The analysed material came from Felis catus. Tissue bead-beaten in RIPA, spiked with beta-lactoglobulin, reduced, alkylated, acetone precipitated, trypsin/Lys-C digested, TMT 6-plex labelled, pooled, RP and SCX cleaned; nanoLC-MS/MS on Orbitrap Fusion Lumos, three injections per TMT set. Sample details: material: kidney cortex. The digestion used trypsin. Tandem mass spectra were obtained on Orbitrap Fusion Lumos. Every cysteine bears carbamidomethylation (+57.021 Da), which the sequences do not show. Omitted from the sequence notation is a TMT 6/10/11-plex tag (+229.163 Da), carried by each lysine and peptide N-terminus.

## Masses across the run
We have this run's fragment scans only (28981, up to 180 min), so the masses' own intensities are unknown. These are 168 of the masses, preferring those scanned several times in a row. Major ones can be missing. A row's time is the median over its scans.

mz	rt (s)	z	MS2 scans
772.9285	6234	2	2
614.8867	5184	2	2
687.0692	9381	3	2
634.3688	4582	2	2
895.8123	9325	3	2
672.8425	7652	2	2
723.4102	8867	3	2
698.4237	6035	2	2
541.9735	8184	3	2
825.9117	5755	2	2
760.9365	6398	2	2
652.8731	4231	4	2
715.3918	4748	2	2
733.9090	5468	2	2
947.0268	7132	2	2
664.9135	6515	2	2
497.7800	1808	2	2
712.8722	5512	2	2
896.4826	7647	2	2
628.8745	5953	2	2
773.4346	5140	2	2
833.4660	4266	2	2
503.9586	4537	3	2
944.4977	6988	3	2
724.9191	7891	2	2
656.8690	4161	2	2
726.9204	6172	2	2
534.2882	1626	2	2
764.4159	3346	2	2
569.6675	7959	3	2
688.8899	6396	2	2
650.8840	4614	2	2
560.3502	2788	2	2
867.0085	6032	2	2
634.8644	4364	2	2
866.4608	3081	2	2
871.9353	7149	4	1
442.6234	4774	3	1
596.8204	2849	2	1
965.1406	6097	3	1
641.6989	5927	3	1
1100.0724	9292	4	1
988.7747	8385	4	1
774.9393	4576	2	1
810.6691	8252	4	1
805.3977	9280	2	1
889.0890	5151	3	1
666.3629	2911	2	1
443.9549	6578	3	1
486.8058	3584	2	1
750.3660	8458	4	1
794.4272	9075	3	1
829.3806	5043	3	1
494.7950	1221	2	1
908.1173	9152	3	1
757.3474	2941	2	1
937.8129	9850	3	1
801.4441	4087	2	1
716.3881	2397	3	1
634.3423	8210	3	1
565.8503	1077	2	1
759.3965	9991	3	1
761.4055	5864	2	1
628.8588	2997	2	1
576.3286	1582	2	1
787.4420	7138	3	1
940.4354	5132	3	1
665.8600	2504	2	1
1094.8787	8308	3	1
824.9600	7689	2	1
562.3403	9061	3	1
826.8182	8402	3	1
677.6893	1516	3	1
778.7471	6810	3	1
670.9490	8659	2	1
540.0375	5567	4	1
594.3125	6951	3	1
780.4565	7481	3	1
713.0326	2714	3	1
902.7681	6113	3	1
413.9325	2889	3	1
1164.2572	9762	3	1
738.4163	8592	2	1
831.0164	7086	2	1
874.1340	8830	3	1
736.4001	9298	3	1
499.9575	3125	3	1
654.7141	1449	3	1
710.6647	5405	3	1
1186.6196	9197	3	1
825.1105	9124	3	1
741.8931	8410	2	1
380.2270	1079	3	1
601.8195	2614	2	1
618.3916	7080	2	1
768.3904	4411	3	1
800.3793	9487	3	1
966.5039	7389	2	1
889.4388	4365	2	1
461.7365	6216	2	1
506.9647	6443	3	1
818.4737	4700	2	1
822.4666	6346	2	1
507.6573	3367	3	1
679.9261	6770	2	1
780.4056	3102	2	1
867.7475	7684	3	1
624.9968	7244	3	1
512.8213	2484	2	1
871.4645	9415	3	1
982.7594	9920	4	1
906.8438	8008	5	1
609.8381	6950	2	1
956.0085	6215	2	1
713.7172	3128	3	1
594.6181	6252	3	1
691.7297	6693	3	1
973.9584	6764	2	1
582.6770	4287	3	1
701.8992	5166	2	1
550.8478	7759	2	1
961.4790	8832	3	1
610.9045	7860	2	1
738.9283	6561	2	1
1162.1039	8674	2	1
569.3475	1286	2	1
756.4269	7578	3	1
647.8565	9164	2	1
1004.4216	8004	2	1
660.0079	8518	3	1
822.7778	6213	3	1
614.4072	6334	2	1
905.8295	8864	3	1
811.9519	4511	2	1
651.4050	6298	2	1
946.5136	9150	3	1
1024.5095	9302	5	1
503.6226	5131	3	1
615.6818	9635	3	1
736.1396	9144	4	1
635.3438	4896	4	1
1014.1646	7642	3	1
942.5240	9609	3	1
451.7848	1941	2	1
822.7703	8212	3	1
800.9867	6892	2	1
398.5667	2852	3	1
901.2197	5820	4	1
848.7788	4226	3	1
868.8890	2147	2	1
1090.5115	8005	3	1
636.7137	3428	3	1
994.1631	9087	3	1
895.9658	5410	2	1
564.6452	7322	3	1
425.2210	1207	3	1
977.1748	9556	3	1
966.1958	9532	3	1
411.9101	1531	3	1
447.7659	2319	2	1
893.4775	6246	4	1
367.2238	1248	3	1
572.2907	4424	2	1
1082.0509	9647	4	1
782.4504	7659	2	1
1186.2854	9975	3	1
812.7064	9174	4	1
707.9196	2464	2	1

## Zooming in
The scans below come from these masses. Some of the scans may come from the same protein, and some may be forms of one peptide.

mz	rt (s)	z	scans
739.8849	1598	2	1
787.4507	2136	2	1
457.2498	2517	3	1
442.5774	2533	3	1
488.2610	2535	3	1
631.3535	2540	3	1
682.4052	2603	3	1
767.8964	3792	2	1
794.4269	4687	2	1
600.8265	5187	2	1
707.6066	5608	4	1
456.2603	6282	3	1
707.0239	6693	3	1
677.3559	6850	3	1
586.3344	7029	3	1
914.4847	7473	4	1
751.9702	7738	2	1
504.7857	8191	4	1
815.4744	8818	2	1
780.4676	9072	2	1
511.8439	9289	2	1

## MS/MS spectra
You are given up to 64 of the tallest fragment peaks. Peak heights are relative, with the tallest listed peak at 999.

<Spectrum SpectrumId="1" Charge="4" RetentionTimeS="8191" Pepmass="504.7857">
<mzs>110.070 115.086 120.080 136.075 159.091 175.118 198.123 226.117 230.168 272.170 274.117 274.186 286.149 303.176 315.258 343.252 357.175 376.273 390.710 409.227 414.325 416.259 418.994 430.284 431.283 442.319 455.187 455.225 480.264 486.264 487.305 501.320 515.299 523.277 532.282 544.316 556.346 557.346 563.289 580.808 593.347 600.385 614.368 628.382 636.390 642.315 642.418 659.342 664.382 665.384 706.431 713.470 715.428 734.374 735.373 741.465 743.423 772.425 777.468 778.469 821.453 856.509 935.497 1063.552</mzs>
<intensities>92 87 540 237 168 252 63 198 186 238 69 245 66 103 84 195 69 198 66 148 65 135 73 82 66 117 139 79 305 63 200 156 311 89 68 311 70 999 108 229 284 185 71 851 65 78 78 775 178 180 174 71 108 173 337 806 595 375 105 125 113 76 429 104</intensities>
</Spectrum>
Explained peaks:
175.12 → y(1)
272.17 → y(2)
409.23 → y(3)
480.26 → y(4)
593.35 → y(5)
706.43 → y(6)
821.45 → y(7)
935.50 → y(8)
1063.55 → y(9)
532.28 → y(9)(2+)
580.81 → y(10)(2+)
343.25 → b(1)
442.32 → b(2)
557.35 → b(3)
743.42 → b(4)
856.51 → b(5)
523.28 → y(9)-18(2+)
315.26 → a(1)
414.33 → a(2)
715.43 → a(4)
455.19 → internal-PQND
110.07 → Imm-H
159.09 → Imm-W
230.17 → tag ion
Likeliest peptide: IVDWLPQNDLLAHPR - 99%
Protein: glucuronosyltransferase (UGT3A2, A0ABI7Y1P7)

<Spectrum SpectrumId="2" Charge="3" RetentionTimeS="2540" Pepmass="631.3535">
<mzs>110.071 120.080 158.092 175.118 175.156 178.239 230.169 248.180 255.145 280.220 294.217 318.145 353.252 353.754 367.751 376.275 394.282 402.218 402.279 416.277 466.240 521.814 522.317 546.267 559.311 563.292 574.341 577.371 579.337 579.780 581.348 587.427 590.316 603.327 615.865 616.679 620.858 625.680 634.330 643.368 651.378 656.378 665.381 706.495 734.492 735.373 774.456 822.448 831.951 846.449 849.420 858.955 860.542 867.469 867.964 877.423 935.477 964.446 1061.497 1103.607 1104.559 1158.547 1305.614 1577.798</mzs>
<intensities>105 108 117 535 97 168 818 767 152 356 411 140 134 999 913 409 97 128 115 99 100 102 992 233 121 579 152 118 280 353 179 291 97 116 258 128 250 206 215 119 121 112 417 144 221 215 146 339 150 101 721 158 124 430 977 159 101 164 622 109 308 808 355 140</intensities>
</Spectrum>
Explained peaks:
175.12 → y(1)
466.24 → y(4)
563.29 → y(5)
634.33 → y(6)
735.37 → y(7)
849.42 → y(8)
964.45 → y(9)
1061.50 → y(10)
1158.55 → y(11)
579.78 → y(11)(2+)
1305.61 → y(12)
587.43 → b(1)
294.22 → b(1)(2+)
734.49 → b(2)
367.75 → b(2)(2+)
416.28 → b(3)(2+)
522.32 → b(5)(2+)
579.34 → b(6)(2+)
665.38 → b(8)(2+)
158.09 → y(1)-17
546.27 → y(5)-17
620.86 → b(7)-18(2+)
656.38 → b(8)-18(2+)
706.50 → a(2)
625.68 → prec-17(3+)
318.15 → internal-PYG
120.08 → Imm-F
230.17 → tag ion
Likeliest peptide: KFPPDNTAPYGAR - 99%
Protein: Fructose-1,6-bisphosphatase 1 (FBP1, A0ABI7WF20)

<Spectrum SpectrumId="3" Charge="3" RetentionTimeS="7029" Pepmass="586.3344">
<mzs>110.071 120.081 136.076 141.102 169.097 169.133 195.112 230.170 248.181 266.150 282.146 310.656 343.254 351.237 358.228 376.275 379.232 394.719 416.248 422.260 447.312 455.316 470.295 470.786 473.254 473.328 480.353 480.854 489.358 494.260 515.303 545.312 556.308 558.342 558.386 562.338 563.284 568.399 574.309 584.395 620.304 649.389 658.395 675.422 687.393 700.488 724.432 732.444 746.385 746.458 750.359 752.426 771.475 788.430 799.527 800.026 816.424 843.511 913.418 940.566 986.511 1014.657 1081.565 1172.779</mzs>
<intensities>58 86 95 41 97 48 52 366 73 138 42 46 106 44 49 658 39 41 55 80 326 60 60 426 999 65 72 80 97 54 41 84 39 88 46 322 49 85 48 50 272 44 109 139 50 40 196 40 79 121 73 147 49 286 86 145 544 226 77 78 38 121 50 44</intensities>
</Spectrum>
Explained peaks:
574.31 → y(4)
687.39 → y(5)
986.51 → y(8)
545.31 → b(3)
658.40 → b(4)
771.48 → b(5)
110.07 → Imm-H
136.08 → Imm-Y
230.17 → tag ion
Likeliest peptide: VSEIINNAIVHYR - 90%
Protein: Tetraspanin (TSPAN33, A0ABI7WTD3)

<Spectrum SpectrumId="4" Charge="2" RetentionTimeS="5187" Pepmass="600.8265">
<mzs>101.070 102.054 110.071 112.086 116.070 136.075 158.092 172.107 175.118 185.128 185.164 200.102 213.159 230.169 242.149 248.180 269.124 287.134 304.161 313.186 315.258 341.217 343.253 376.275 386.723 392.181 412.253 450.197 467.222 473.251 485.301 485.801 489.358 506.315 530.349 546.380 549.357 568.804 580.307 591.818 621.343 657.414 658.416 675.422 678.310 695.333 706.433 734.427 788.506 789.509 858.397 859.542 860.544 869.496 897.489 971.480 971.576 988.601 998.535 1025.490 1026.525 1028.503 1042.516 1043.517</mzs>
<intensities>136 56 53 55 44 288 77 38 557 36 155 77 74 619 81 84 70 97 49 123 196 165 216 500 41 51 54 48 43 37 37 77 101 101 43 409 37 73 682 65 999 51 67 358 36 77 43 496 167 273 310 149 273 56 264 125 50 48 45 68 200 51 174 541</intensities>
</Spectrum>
Explained peaks:
175.12 → y(1)
304.16 → y(2)
467.22 → y(3)
580.31 → y(4)
695.33 → y(5)
858.40 → y(6)
343.25 → b(1)
506.32 → b(2)
621.34 → b(3)
734.43 → b(4)
897.49 → b(5)
1026.53 → b(6)
158.09 → y(1)-17
287.13 → y(2)-17
450.20 → y(3)-17
678.31 → y(5)-17
315.26 → a(1)
706.43 → a(4)
869.50 → a(5)
998.54 → a(6)
591.82 → prec-18(2+)
392.18 → internal-YDL
102.05 → Imm-E
112.09 → Imm-R-17
136.08 → Imm-Y
230.17 → tag ion
Likeliest peptide: IYDLYER - 99%
Protein: Uncharacterized protein (RNASEK, A0ABI7Z8G7)

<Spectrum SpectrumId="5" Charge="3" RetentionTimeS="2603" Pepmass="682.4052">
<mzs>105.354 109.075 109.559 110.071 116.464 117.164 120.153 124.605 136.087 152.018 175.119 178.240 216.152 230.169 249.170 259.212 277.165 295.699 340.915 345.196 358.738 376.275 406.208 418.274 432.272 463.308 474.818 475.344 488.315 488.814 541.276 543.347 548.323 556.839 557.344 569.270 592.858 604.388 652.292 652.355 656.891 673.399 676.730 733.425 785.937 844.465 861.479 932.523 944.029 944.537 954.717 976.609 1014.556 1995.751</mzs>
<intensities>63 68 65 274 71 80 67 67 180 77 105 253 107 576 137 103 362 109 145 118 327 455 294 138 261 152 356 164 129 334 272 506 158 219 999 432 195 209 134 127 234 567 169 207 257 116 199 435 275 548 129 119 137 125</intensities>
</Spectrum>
Explained peaks:
376.28 → y(1)
475.34 → y(2)
604.39 → y(3)
733.43 → y(4)
861.48 → y(5)
932.52 → y(6)
358.74 → b(2)(2+)
432.27 → b(3)(2+)
488.81 → b(4)(2+)
557.34 → b(5)(2+)
592.86 → b(6)(2+)
656.89 → b(7)(2+)
785.94 → b(9)(2+)
844.47 → y(5)-17
676.73 → prec-17(3+)
110.07 → Imm-H
230.17 → tag ion
Likeliest peptide: KEFLHAQEEVK - 99%
Protein: AAA+ ATPase domain-containing protein (PSMC4, A0ABI8AID0)

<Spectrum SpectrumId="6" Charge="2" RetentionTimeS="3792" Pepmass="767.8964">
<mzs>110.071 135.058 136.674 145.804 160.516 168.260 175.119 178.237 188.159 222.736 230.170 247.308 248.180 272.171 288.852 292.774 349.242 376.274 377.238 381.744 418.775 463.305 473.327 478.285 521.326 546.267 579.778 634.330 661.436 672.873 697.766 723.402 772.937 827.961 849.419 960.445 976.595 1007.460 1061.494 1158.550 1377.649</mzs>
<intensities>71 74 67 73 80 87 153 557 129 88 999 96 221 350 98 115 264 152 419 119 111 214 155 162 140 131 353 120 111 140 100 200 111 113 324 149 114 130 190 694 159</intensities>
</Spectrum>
Compared with scan 2, the neutral mass is about 357.26 Da lighter. Recurring here: scan 2's y(1), y(6), y(8), y(10), y(11) and y(11)(2+). Moved by the same mass: scan 2's b(2) to 377.24 (b(1) here).
Explained peaks:
175.12 → y(1)
634.33 → y(6)
849.42 → y(8)
1061.49 → y(10)
1158.55 → y(11)
579.78 → y(11)(2+)
377.24 → b(1)
546.27 → y(5)-17
349.24 → a(1)
230.17 → tag ion
Likeliest peptide: FPPDNTAPYGAR - 90%
Protein: Fructose-1,6-bisphosphatase 1 (FBP1, A0ABI7WF20)

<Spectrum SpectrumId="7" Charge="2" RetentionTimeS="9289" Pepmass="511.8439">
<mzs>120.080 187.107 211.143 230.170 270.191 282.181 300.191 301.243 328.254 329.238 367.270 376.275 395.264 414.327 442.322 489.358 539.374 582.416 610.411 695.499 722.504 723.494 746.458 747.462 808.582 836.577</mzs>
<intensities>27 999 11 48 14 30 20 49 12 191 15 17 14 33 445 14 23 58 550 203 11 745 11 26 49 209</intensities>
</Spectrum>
Explained peaks:
187.11 → y(2)
300.19 → y(3)
329.24 → b(1)
442.32 → b(2)
539.37 → b(3)
610.41 → b(4)
723.49 → b(5)
836.58 → b(6)
282.18 → y(3)-18
395.26 → y(4)-18
301.24 → a(1)
414.33 → a(2)
582.42 → a(4)
695.50 → a(5)
808.58 → a(6)
211.14 → internal-LP
230.17 → tag ion
Likeliest peptide: VLPALLPA - 99%
Protein: Fumarylacetoacetase (FAH, A0ABI7ZPT5)

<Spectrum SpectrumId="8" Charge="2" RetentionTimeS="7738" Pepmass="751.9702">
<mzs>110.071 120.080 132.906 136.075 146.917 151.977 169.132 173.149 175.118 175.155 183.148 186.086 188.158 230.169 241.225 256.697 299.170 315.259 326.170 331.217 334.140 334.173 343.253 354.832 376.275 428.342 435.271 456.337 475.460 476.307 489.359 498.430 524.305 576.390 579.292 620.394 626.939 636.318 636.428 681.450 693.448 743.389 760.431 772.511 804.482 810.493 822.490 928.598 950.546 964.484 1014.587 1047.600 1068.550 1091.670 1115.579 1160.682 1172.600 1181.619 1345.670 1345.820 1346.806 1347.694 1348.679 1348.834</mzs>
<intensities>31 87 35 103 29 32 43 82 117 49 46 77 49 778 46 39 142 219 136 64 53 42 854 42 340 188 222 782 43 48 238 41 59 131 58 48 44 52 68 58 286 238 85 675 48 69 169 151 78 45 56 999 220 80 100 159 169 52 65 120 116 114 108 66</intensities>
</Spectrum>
Explained peaks:
376.28 → y(1)
489.36 → y(2)
636.43 → y(3)
693.45 → y(4)
822.49 → y(5)
950.55 → y(6)
1047.60 → y(7)
524.31 → y(7)(2+)
1160.68 → y(8)
343.25 → b(1)
456.34 → b(2)
681.45 → b(4)
810.49 → b(5)
1014.59 → b(7)
804.48 → y(5)-18
315.26 → a(1)
428.34 → a(2)
334.14 → internal-EGF
120.08 → Imm-F
230.17 → tag ion
Likeliest peptide: LLPQEGFLK - 99%
Protein: Membrane insertase YidC/Oxa/ALB C-terminal domain-containing protein (OXA1L, A0ABI7XJ16)

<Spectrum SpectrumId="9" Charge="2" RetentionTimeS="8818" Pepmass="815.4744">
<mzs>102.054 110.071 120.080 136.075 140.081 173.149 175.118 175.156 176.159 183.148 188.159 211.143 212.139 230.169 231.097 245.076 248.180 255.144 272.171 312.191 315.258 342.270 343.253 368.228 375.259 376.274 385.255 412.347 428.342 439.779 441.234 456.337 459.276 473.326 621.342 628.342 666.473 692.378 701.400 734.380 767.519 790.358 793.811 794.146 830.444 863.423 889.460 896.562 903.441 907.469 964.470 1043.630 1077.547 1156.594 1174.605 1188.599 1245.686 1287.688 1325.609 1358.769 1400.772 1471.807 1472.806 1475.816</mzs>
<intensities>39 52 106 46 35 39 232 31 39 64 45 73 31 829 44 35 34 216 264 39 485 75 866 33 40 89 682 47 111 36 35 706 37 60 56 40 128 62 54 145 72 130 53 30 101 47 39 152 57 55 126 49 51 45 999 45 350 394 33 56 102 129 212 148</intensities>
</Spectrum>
Explained peaks:
175.12 → y(1)
272.17 → y(2)
385.26 → y(3)
734.38 → y(6)
863.42 → y(7)
964.47 → y(8)
1077.55 → y(9)
1174.61 → y(10)
1287.69 → y(11)
343.25 → b(1)
456.34 → b(2)
666.47 → b(4)
767.52 → b(5)
896.56 → b(6)
1043.63 → b(7)
1245.69 → b(9)
1358.77 → b(10)
255.14 → y(2)-17
368.23 → y(3)-17
1156.59 → y(10)-18
315.26 → a(1)
428.34 → a(2)
183.15 → internal-LP-28
211.14 → internal-LP
231.10 → internal-TE
312.19 → internal-PIT
441.23 → internal-PITE
102.05 → Imm-E
120.08 → Imm-F
230.17 → tag ion
Likeliest peptide: ILPITEFSDIPR - 99%
Protein: Thymopoietin (TMPO, A0ABI7Z6B9)

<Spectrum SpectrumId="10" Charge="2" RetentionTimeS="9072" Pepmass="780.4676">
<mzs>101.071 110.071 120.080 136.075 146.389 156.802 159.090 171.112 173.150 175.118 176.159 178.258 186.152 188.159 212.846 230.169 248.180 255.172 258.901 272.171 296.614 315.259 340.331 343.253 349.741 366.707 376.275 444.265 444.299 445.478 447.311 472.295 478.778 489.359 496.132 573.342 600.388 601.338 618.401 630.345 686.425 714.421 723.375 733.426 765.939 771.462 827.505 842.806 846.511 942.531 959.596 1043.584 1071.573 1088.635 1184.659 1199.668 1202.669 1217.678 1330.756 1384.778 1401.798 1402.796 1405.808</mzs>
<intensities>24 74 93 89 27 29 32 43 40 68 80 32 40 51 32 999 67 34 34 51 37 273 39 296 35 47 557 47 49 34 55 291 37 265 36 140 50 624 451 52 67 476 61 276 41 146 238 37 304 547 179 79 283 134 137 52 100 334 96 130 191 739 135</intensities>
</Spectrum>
Explained peaks:
376.28 → y(1)
489.36 → y(2)
618.40 → y(3)
733.43 → y(4)
846.51 → y(5)
959.60 → y(6)
1088.64 → y(7)
1217.68 → y(8)
343.25 → b(1)
472.30 → b(2)
601.34 → b(3)
714.42 → b(4)
827.51 → b(5)
942.53 → b(6)
1071.57 → b(7)
1184.66 → b(8)
600.39 → y(3)-18
1199.67 → y(8)-18
315.26 → a(1)
444.30 → a(2)
573.34 → a(3)
686.43 → a(4)
1043.58 → a(7)
771.46 → prec-18(2+)
230.17 → tag ion
Likeliest peptide: IEEIIDELK - 99%
Protein: NADH dehydrogenase [ubiquinone] flavoprotein 2, mitochondrial (NDUFV2, A0ABI7WAG3)

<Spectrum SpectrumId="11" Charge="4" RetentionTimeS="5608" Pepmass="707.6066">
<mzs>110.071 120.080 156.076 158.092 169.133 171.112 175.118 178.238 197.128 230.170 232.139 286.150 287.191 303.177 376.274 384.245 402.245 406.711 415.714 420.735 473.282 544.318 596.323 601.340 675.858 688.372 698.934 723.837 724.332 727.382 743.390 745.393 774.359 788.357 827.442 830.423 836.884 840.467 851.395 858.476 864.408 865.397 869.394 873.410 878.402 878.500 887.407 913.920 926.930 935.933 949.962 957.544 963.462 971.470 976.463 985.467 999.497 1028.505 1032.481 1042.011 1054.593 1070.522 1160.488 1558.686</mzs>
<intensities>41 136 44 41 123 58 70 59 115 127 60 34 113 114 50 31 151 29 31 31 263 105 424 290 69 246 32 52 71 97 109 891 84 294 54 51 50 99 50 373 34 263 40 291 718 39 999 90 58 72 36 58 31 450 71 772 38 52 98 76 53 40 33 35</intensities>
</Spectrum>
Explained peaks:
175.12 → y(1)
232.14 → y(2)
303.18 → y(3)
402.25 → y(4)
473.28 → y(5)
544.32 → y(6)
601.34 → y(7)
688.37 → y(8)
745.39 → y(9)
858.48 → y(10)
957.54 → y(11)
1054.59 → y(12)
999.50 → y(20)(2+)
287.19 → b(1)
384.25 → b(2)
596.32 → b(4)
743.39 → b(5)
830.42 → b(6)
1032.48 → b(8)
723.84 → b(11)(2+)
788.36 → b(12)(2+)
836.88 → b(13)(2+)
887.41 → b(14)(2+)
935.93 → b(15)(2+)
985.47 → b(16)(2+)
1042.01 → b(17)(2+)
1070.52 → b(18)(2+)
158.09 → y(1)-17
286.15 → y(3)-17
727.38 → y(9)-18
840.47 → y(10)-18
420.74 → y(10)-18(2+)
1558.69 → b(12)-17
878.40 → b(14)-18(2+)
926.93 → b(15)-18(2+)
976.46 → b(16)-18(2+)
169.13 → internal-PV-28
171.11 → internal-LG
197.13 → internal-PV
120.08 → Imm-F
230.17 → tag ion
724.33 → b(11)(2+) 13C
Likeliest peptide: GPPDFSSDEEREPTPVLGSGAAVAGR - 99%
Protein: Thymopoietin (TMPO, A0ABI7Z6B9)

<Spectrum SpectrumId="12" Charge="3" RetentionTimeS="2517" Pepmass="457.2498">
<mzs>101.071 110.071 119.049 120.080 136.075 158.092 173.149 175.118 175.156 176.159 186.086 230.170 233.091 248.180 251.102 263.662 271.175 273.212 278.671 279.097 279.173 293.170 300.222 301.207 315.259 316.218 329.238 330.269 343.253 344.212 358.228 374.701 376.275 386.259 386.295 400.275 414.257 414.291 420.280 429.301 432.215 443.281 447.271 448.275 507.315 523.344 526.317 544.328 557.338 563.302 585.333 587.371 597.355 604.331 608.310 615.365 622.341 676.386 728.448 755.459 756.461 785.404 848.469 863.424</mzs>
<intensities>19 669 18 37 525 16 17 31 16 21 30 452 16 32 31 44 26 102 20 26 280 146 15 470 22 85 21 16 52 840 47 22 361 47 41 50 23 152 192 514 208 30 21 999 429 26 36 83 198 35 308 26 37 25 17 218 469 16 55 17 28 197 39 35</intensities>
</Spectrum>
Explained peaks:
376.28 → y(1)
507.32 → y(2)
622.34 → y(3)
785.40 → y(4)
301.21 → b(1)
448.28 → b(2)
585.33 → b(3)
293.17 → b(3)(2+)
374.70 → b(4)(2+)
863.42 → b(5)
432.22 → b(5)(2+)
604.33 → y(3)-18
273.21 → a(1)
420.28 → a(2)
557.34 → a(3)
251.10 → internal-YD-28
279.10 → internal-YD
110.07 → Imm-H
120.08 → Imm-F
136.08 → Imm-Y
230.17 → tag ion
Likeliest peptide: AFHYDMK - 99%
Protein: Pantetheinase (VNN1, A0ABI7XA64)

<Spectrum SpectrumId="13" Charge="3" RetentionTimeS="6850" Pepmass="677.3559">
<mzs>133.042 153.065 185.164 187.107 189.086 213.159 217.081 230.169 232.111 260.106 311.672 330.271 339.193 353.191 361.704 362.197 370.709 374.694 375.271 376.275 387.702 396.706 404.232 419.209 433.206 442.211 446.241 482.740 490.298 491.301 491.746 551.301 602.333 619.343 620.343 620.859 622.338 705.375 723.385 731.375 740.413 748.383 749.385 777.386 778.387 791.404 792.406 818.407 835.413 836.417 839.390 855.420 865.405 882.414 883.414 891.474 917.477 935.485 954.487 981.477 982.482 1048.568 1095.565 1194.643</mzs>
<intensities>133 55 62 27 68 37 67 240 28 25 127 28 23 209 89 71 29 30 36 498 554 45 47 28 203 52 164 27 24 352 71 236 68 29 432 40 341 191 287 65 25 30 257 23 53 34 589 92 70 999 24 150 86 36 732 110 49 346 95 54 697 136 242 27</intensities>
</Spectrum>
Explained peaks:
376.28 → y(1)
491.30 → y(2)
620.34 → y(3)
749.39 → y(4)
836.42 → y(5)
935.49 → y(6)
1048.57 → y(7)
404.23 → b(2)
551.30 → b(3)
622.34 → b(4)
723.39 → b(5)
883.41 → b(6)
982.48 → b(7)
1095.57 → b(8)
1194.64 → b(9)
602.33 → y(3)-18
731.38 → y(4)-18
818.41 → y(5)-18
917.48 → y(6)-18
705.38 → b(5)-18
865.41 → b(6)-18
855.42 → a(6)
954.49 → a(7)
185.16 → internal-VL-28
187.11 → internal-VS
189.09 → internal-SE-28
213.16 → internal-VL
217.08 → internal-SE
232.11 → internal-CV-28
260.11 → internal-CV
133.04 → Imm-C(cam)
230.17 → tag ion
Likeliest peptide: SSFATCVLVSEEDK - 99%
Protein: Fructose-1,6-bisphosphatase 1 (FBP1, A0ABI7WF20)

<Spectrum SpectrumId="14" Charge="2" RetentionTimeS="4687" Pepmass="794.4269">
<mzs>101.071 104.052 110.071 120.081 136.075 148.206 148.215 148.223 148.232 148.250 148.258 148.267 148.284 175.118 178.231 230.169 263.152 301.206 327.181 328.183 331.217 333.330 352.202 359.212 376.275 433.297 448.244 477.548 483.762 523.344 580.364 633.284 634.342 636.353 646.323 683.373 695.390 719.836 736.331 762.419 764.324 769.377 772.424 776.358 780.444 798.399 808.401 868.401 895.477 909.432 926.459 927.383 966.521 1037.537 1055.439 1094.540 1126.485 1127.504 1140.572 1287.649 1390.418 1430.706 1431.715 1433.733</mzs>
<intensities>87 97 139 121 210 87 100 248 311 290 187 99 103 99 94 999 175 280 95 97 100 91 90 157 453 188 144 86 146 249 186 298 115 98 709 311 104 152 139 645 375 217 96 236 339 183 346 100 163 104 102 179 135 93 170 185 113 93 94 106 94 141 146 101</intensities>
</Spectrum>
Explained peaks:
376.28 → y(1)
523.34 → y(2)
780.44 → y(4)
895.48 → y(5)
448.24 → y(5)(2+)
1140.57 → y(8)
1287.65 → y(9)
301.21 → b(1)
636.35 → b(4)
808.40 → b(6)
101.07 → Imm-Q
120.08 → Imm-F
230.17 → tag ion
Likeliest peptide: AFSTGN[Deamidated]QEFK - 99%
Protein: Pantetheinase (VNN1, A0ABI7XA64)

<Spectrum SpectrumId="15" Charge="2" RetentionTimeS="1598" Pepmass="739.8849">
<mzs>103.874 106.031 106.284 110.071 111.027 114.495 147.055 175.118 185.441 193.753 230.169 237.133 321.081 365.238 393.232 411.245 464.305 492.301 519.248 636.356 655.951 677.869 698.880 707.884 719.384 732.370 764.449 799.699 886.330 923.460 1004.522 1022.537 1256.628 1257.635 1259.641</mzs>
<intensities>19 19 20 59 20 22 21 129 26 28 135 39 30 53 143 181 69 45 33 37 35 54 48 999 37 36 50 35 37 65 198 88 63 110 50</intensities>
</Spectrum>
Explained peaks:
175.12 → y(1)
411.25 → y(3)
393.23 → b(1)
492.30 → b(2)
636.36 → b(4)
1022.54 → y(10)-64
1004.52 → b(8)-64
365.24 → a(1)
464.31 → a(2)
707.88 → prec-64(2+)
110.07 → Imm-H
230.17 → tag ion
Likeliest peptide: YVGSM[Oxidation]VADVHR - 99%
Protein: Fructose-1,6-bisphosphatase 1 (FBP1, A0ABI7WF20)

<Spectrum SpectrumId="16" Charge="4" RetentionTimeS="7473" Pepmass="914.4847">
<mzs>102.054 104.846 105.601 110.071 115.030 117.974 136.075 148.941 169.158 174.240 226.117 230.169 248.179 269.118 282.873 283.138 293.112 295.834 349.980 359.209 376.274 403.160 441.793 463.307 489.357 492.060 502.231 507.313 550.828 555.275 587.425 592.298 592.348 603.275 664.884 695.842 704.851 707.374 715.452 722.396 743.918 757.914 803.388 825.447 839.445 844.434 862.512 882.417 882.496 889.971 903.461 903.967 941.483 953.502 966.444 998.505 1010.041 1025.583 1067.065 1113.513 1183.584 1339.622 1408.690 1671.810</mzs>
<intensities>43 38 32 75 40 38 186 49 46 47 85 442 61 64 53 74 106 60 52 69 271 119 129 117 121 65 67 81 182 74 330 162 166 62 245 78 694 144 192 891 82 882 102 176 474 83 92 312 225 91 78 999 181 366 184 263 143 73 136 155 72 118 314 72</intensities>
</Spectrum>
Explained peaks:
376.27 → y(1)
463.31 → y(2)
592.35 → y(3)
707.37 → y(4)
844.43 → y(5)
941.48 → y(6)
998.51 → y(7)
1183.58 → y(9)
592.30 → y(9)(2+)
1408.69 → y(11)
704.85 → y(11)(2+)
587.43 → b(1)
441.79 → b(4)(2+)
507.31 → b(5)(2+)
550.83 → b(6)(2+)
664.88 → b(8)(2+)
722.40 → b(9)(2+)
757.91 → b(10)(2+)
839.45 → b(11)(2+)
903.97 → b(12)(2+)
953.50 → b(13)(2+)
1010.04 → b(14)(2+)
1067.07 → b(15)(2+)
555.28 → y(8)-17(2+)
695.84 → y(11)-18(2+)
226.12 → internal-PQ
283.14 → internal-PQG
293.11 → internal-YE
102.05 → Imm-E
110.07 → Imm-H
136.08 → Imm-Y
230.17 → tag ion
Likeliest peptide: KPPTMSIDDAYEVLNLPQGQGPHDESK picked at isotope +1 - 99%
Protein: J domain-containing protein (DNAJC13, A0ABI8A840)

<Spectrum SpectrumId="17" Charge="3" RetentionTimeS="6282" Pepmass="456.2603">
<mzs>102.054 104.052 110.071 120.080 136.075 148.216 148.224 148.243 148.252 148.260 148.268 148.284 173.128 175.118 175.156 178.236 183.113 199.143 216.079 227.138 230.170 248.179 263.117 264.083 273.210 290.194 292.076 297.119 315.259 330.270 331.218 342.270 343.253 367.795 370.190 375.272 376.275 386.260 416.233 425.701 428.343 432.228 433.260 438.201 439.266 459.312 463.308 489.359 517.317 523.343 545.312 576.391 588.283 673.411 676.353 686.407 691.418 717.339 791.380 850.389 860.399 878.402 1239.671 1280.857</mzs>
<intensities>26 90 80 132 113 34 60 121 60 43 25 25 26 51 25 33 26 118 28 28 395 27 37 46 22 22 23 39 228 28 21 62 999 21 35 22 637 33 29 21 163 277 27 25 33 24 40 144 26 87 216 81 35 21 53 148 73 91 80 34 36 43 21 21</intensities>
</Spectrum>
Explained peaks:
376.28 → y(1)
489.36 → y(2)
576.39 → y(3)
691.42 → y(4)
432.23 → b(2)
545.31 → b(3)
676.35 → b(4)
791.38 → b(5)
673.41 → y(4)-18
860.40 → b(6)-18
517.32 → a(3)
104.05 → Imm-M
230.17 → tag ion
Likeliest peptide: SDIMDSLK - 99%
Protein: glucuronosyltransferase (UGT3A2, A0ABI7Y1P7)

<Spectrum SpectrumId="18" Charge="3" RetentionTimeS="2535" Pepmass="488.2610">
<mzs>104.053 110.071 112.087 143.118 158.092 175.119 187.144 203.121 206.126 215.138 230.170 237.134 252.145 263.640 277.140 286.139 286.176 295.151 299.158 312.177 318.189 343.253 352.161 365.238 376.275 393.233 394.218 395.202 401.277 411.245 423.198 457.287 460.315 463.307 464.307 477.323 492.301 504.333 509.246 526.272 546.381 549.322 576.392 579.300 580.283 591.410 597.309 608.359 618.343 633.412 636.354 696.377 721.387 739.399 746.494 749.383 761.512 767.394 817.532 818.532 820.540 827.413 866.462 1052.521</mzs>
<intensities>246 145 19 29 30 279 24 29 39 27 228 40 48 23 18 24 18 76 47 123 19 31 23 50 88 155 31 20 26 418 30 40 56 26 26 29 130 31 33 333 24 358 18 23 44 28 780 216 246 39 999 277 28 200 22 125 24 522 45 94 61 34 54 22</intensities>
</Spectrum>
Compared with scan 15, this peptide measures about 15.99 Da lighter. Recurring here: scan 15's b(1), b(2), b(4), y(1) and y(3).
Explained peaks:
175.12 → y(1)
312.18 → y(2)
411.25 → y(3)
206.13 → y(3)(2+)
526.27 → y(4)
263.64 → y(4)(2+)
597.31 → y(5)
299.16 → y(5)(2+)
696.38 → y(6)
827.41 → y(7)
393.23 → b(1)
492.30 → b(2)
549.32 → b(3)
636.35 → b(4)
767.39 → b(5)
866.46 → b(6)
1052.52 → b(8)
158.09 → y(1)-17
295.15 → y(2)-17
394.22 → y(3)-17
509.25 → y(4)-17
579.30 → y(5)-18
580.28 → y(5)-17
618.34 → b(4)-18
749.38 → b(5)-18
365.24 → a(1)
464.31 → a(2)
608.36 → a(4)
739.40 → a(5)
237.13 → internal-VH
286.14 → internal-VAD
352.16 → internal-DVH
423.20 → internal-ADVH
104.05 → Imm-M
110.07 → Imm-H
112.09 → Imm-R-17
230.17 → tag ion
Likeliest peptide: YVGSMVADVHR - 99%
Protein: Fructose-1,6-bisphosphatase 1 (FBP1, A0ABI7WF20)

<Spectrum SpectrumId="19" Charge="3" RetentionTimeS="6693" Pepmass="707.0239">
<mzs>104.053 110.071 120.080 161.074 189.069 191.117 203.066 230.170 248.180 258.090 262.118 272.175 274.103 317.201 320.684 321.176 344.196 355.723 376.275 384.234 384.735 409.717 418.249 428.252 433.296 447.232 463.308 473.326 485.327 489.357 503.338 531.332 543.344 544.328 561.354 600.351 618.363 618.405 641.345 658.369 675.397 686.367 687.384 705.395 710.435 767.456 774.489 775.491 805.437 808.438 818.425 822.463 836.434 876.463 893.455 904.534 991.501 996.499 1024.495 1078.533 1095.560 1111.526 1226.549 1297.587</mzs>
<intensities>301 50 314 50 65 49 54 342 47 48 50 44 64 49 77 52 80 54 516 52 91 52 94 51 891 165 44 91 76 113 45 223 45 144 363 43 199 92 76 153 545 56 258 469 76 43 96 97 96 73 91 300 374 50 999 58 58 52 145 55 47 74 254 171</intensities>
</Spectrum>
Explained peaks:
376.28 → y(1)
433.30 → y(2)
561.35 → y(3)
675.40 → y(4)
822.46 → y(5)
1095.56 → y(8)
317.20 → b(1)
418.25 → b(2)
531.33 → b(3)
618.36 → b(4)
705.40 → b(5)
836.43 → b(6)
893.46 → b(7)
1024.50 → b(8)
1111.53 → b(9)
1226.55 → b(10)
1297.59 → b(11)
543.34 → y(3)-18
544.33 → y(3)-17
658.37 → y(4)-17
805.44 → y(5)-17
991.50 → y(7)-17
1078.53 → y(8)-17
600.35 → b(4)-18
687.38 → b(5)-18
818.43 → b(6)-18
503.34 → a(3)
808.44 → a(6)
996.50 → a(8)
161.07 → internal-MG-28
189.07 → internal-MG
203.07 → internal-SD
262.12 → internal-FN
274.10 → internal-SDA
104.05 → Imm-M
120.08 → Imm-F
230.17 → tag ion
Likeliest peptide: STLSSMGMSDAFNQGK - 99%
Protein: Serpin B10 (SERPINB10, A0ABI7X796)

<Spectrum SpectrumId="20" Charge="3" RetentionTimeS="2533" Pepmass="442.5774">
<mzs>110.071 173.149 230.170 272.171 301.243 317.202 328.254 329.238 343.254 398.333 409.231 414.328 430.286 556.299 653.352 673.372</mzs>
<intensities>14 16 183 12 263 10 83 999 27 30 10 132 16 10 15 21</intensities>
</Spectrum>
Explained peaks:
272.17 → y(2)
409.23 → y(3)
556.30 → y(4)
653.35 → y(5)
317.20 → b(1)
430.29 → b(2)
673.37 → b(4)
110.07 → Imm-H
230.17 → tag ion
Likeliest peptide: SLQDPFHPR - 90%
Protein: Transcription elongation factor A protein-like 4 (TCEAL4, A0ABI7Z2L5)

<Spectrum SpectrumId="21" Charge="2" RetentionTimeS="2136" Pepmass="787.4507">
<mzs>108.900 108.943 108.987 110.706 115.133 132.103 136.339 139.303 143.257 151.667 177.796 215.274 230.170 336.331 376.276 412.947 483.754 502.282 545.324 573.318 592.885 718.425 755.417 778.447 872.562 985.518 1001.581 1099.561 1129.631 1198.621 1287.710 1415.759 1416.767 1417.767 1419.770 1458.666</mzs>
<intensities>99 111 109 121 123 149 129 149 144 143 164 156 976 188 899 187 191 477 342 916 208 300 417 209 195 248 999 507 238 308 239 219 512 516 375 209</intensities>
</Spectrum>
Explained peaks:
376.28 → y(1)
718.43 → y(4)
1001.58 → y(7)
1129.63 → y(9)
1287.71 → y(11)
502.28 → b(4)
573.32 → b(5)
985.52 → b(9)
1099.56 → b(10)
1198.62 → b(11)
545.32 → a(5)
778.45 → prec-18(2+)
230.17 → tag ion
Likeliest peptide: GSAGAPSVENVK - 99%
Protein: protein-serine/threonine phosphatase (RAB21, A0ABI7ZDG1)

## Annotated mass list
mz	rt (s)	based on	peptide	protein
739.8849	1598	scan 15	YVGSM[Oxidation]VADVHR	FBP1
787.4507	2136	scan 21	GSAGAPSVENVK	RAB21
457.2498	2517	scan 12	AFHYDMK	VNN1
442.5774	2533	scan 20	SLQDPFHPR	TCEAL4
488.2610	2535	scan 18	YVGSMVADVHR	FBP1
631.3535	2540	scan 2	KFPPDNTAPYGAR	FBP1
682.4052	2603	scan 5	KEFLHAQEEVK	PSMC4
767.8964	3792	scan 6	FPPDNTAPYGAR	FBP1
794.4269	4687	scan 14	AFSTGN[Deamidated]QEFK	VNN1
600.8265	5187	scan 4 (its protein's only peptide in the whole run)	IYDLYER	RNASEK (rests on one peptide)
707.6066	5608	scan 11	GPPDFSSDEEREPTPVLGSGAAVAGR	TMPO
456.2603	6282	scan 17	SDIMDSLK	UGT3A2
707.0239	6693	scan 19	STLSSMGMSDAFNQGK	SERPINB10
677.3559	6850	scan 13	SSFATCVLVSEEDK	FBP1
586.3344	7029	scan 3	VSEIINNAIVHYR	TSPAN33
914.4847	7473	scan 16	KPPTMSIDDAYEVLNLPQGQGPHDESK picked at isotope +1	DNAJC13
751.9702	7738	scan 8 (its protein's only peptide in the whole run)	LLPQEGFLK	OXA1L (rests on one peptide)
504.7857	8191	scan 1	IVDWLPQNDLLAHPR	UGT3A2
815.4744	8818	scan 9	ILPITEFSDIPR	TMPO
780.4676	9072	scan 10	IEEIIDELK	NDUFV2
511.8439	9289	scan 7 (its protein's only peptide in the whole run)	VLPALLPA	FAH (rests on one peptide)

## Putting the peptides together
- Scans 1 and 17: 2 peptides of glucuronosyltransferase (UGT3A2, A0ABI7Y1P7). These scans cover residues 126-133 and 346-360 of its 1032 residues.
- Scans 2, 6, 13, 15 and 18: 4 peptides of Fructose-1,6-bisphosphatase 1 (FBP1, A0ABI7WF20). These scans cover residues 88-101 and 232-255 of its 338 residues.
- Scans 9 and 11: 2 peptides of Thymopoietin (TMPO, A0ABI7Z6B9). These scans cover residues 61-86 and 268-279 of its 414 residues.
- Scans 12 and 14: 2 peptides of Pantetheinase (VNN1, A0ABI7XA64). These scans cover residues 288-294 and 326-335 of its 519 residues.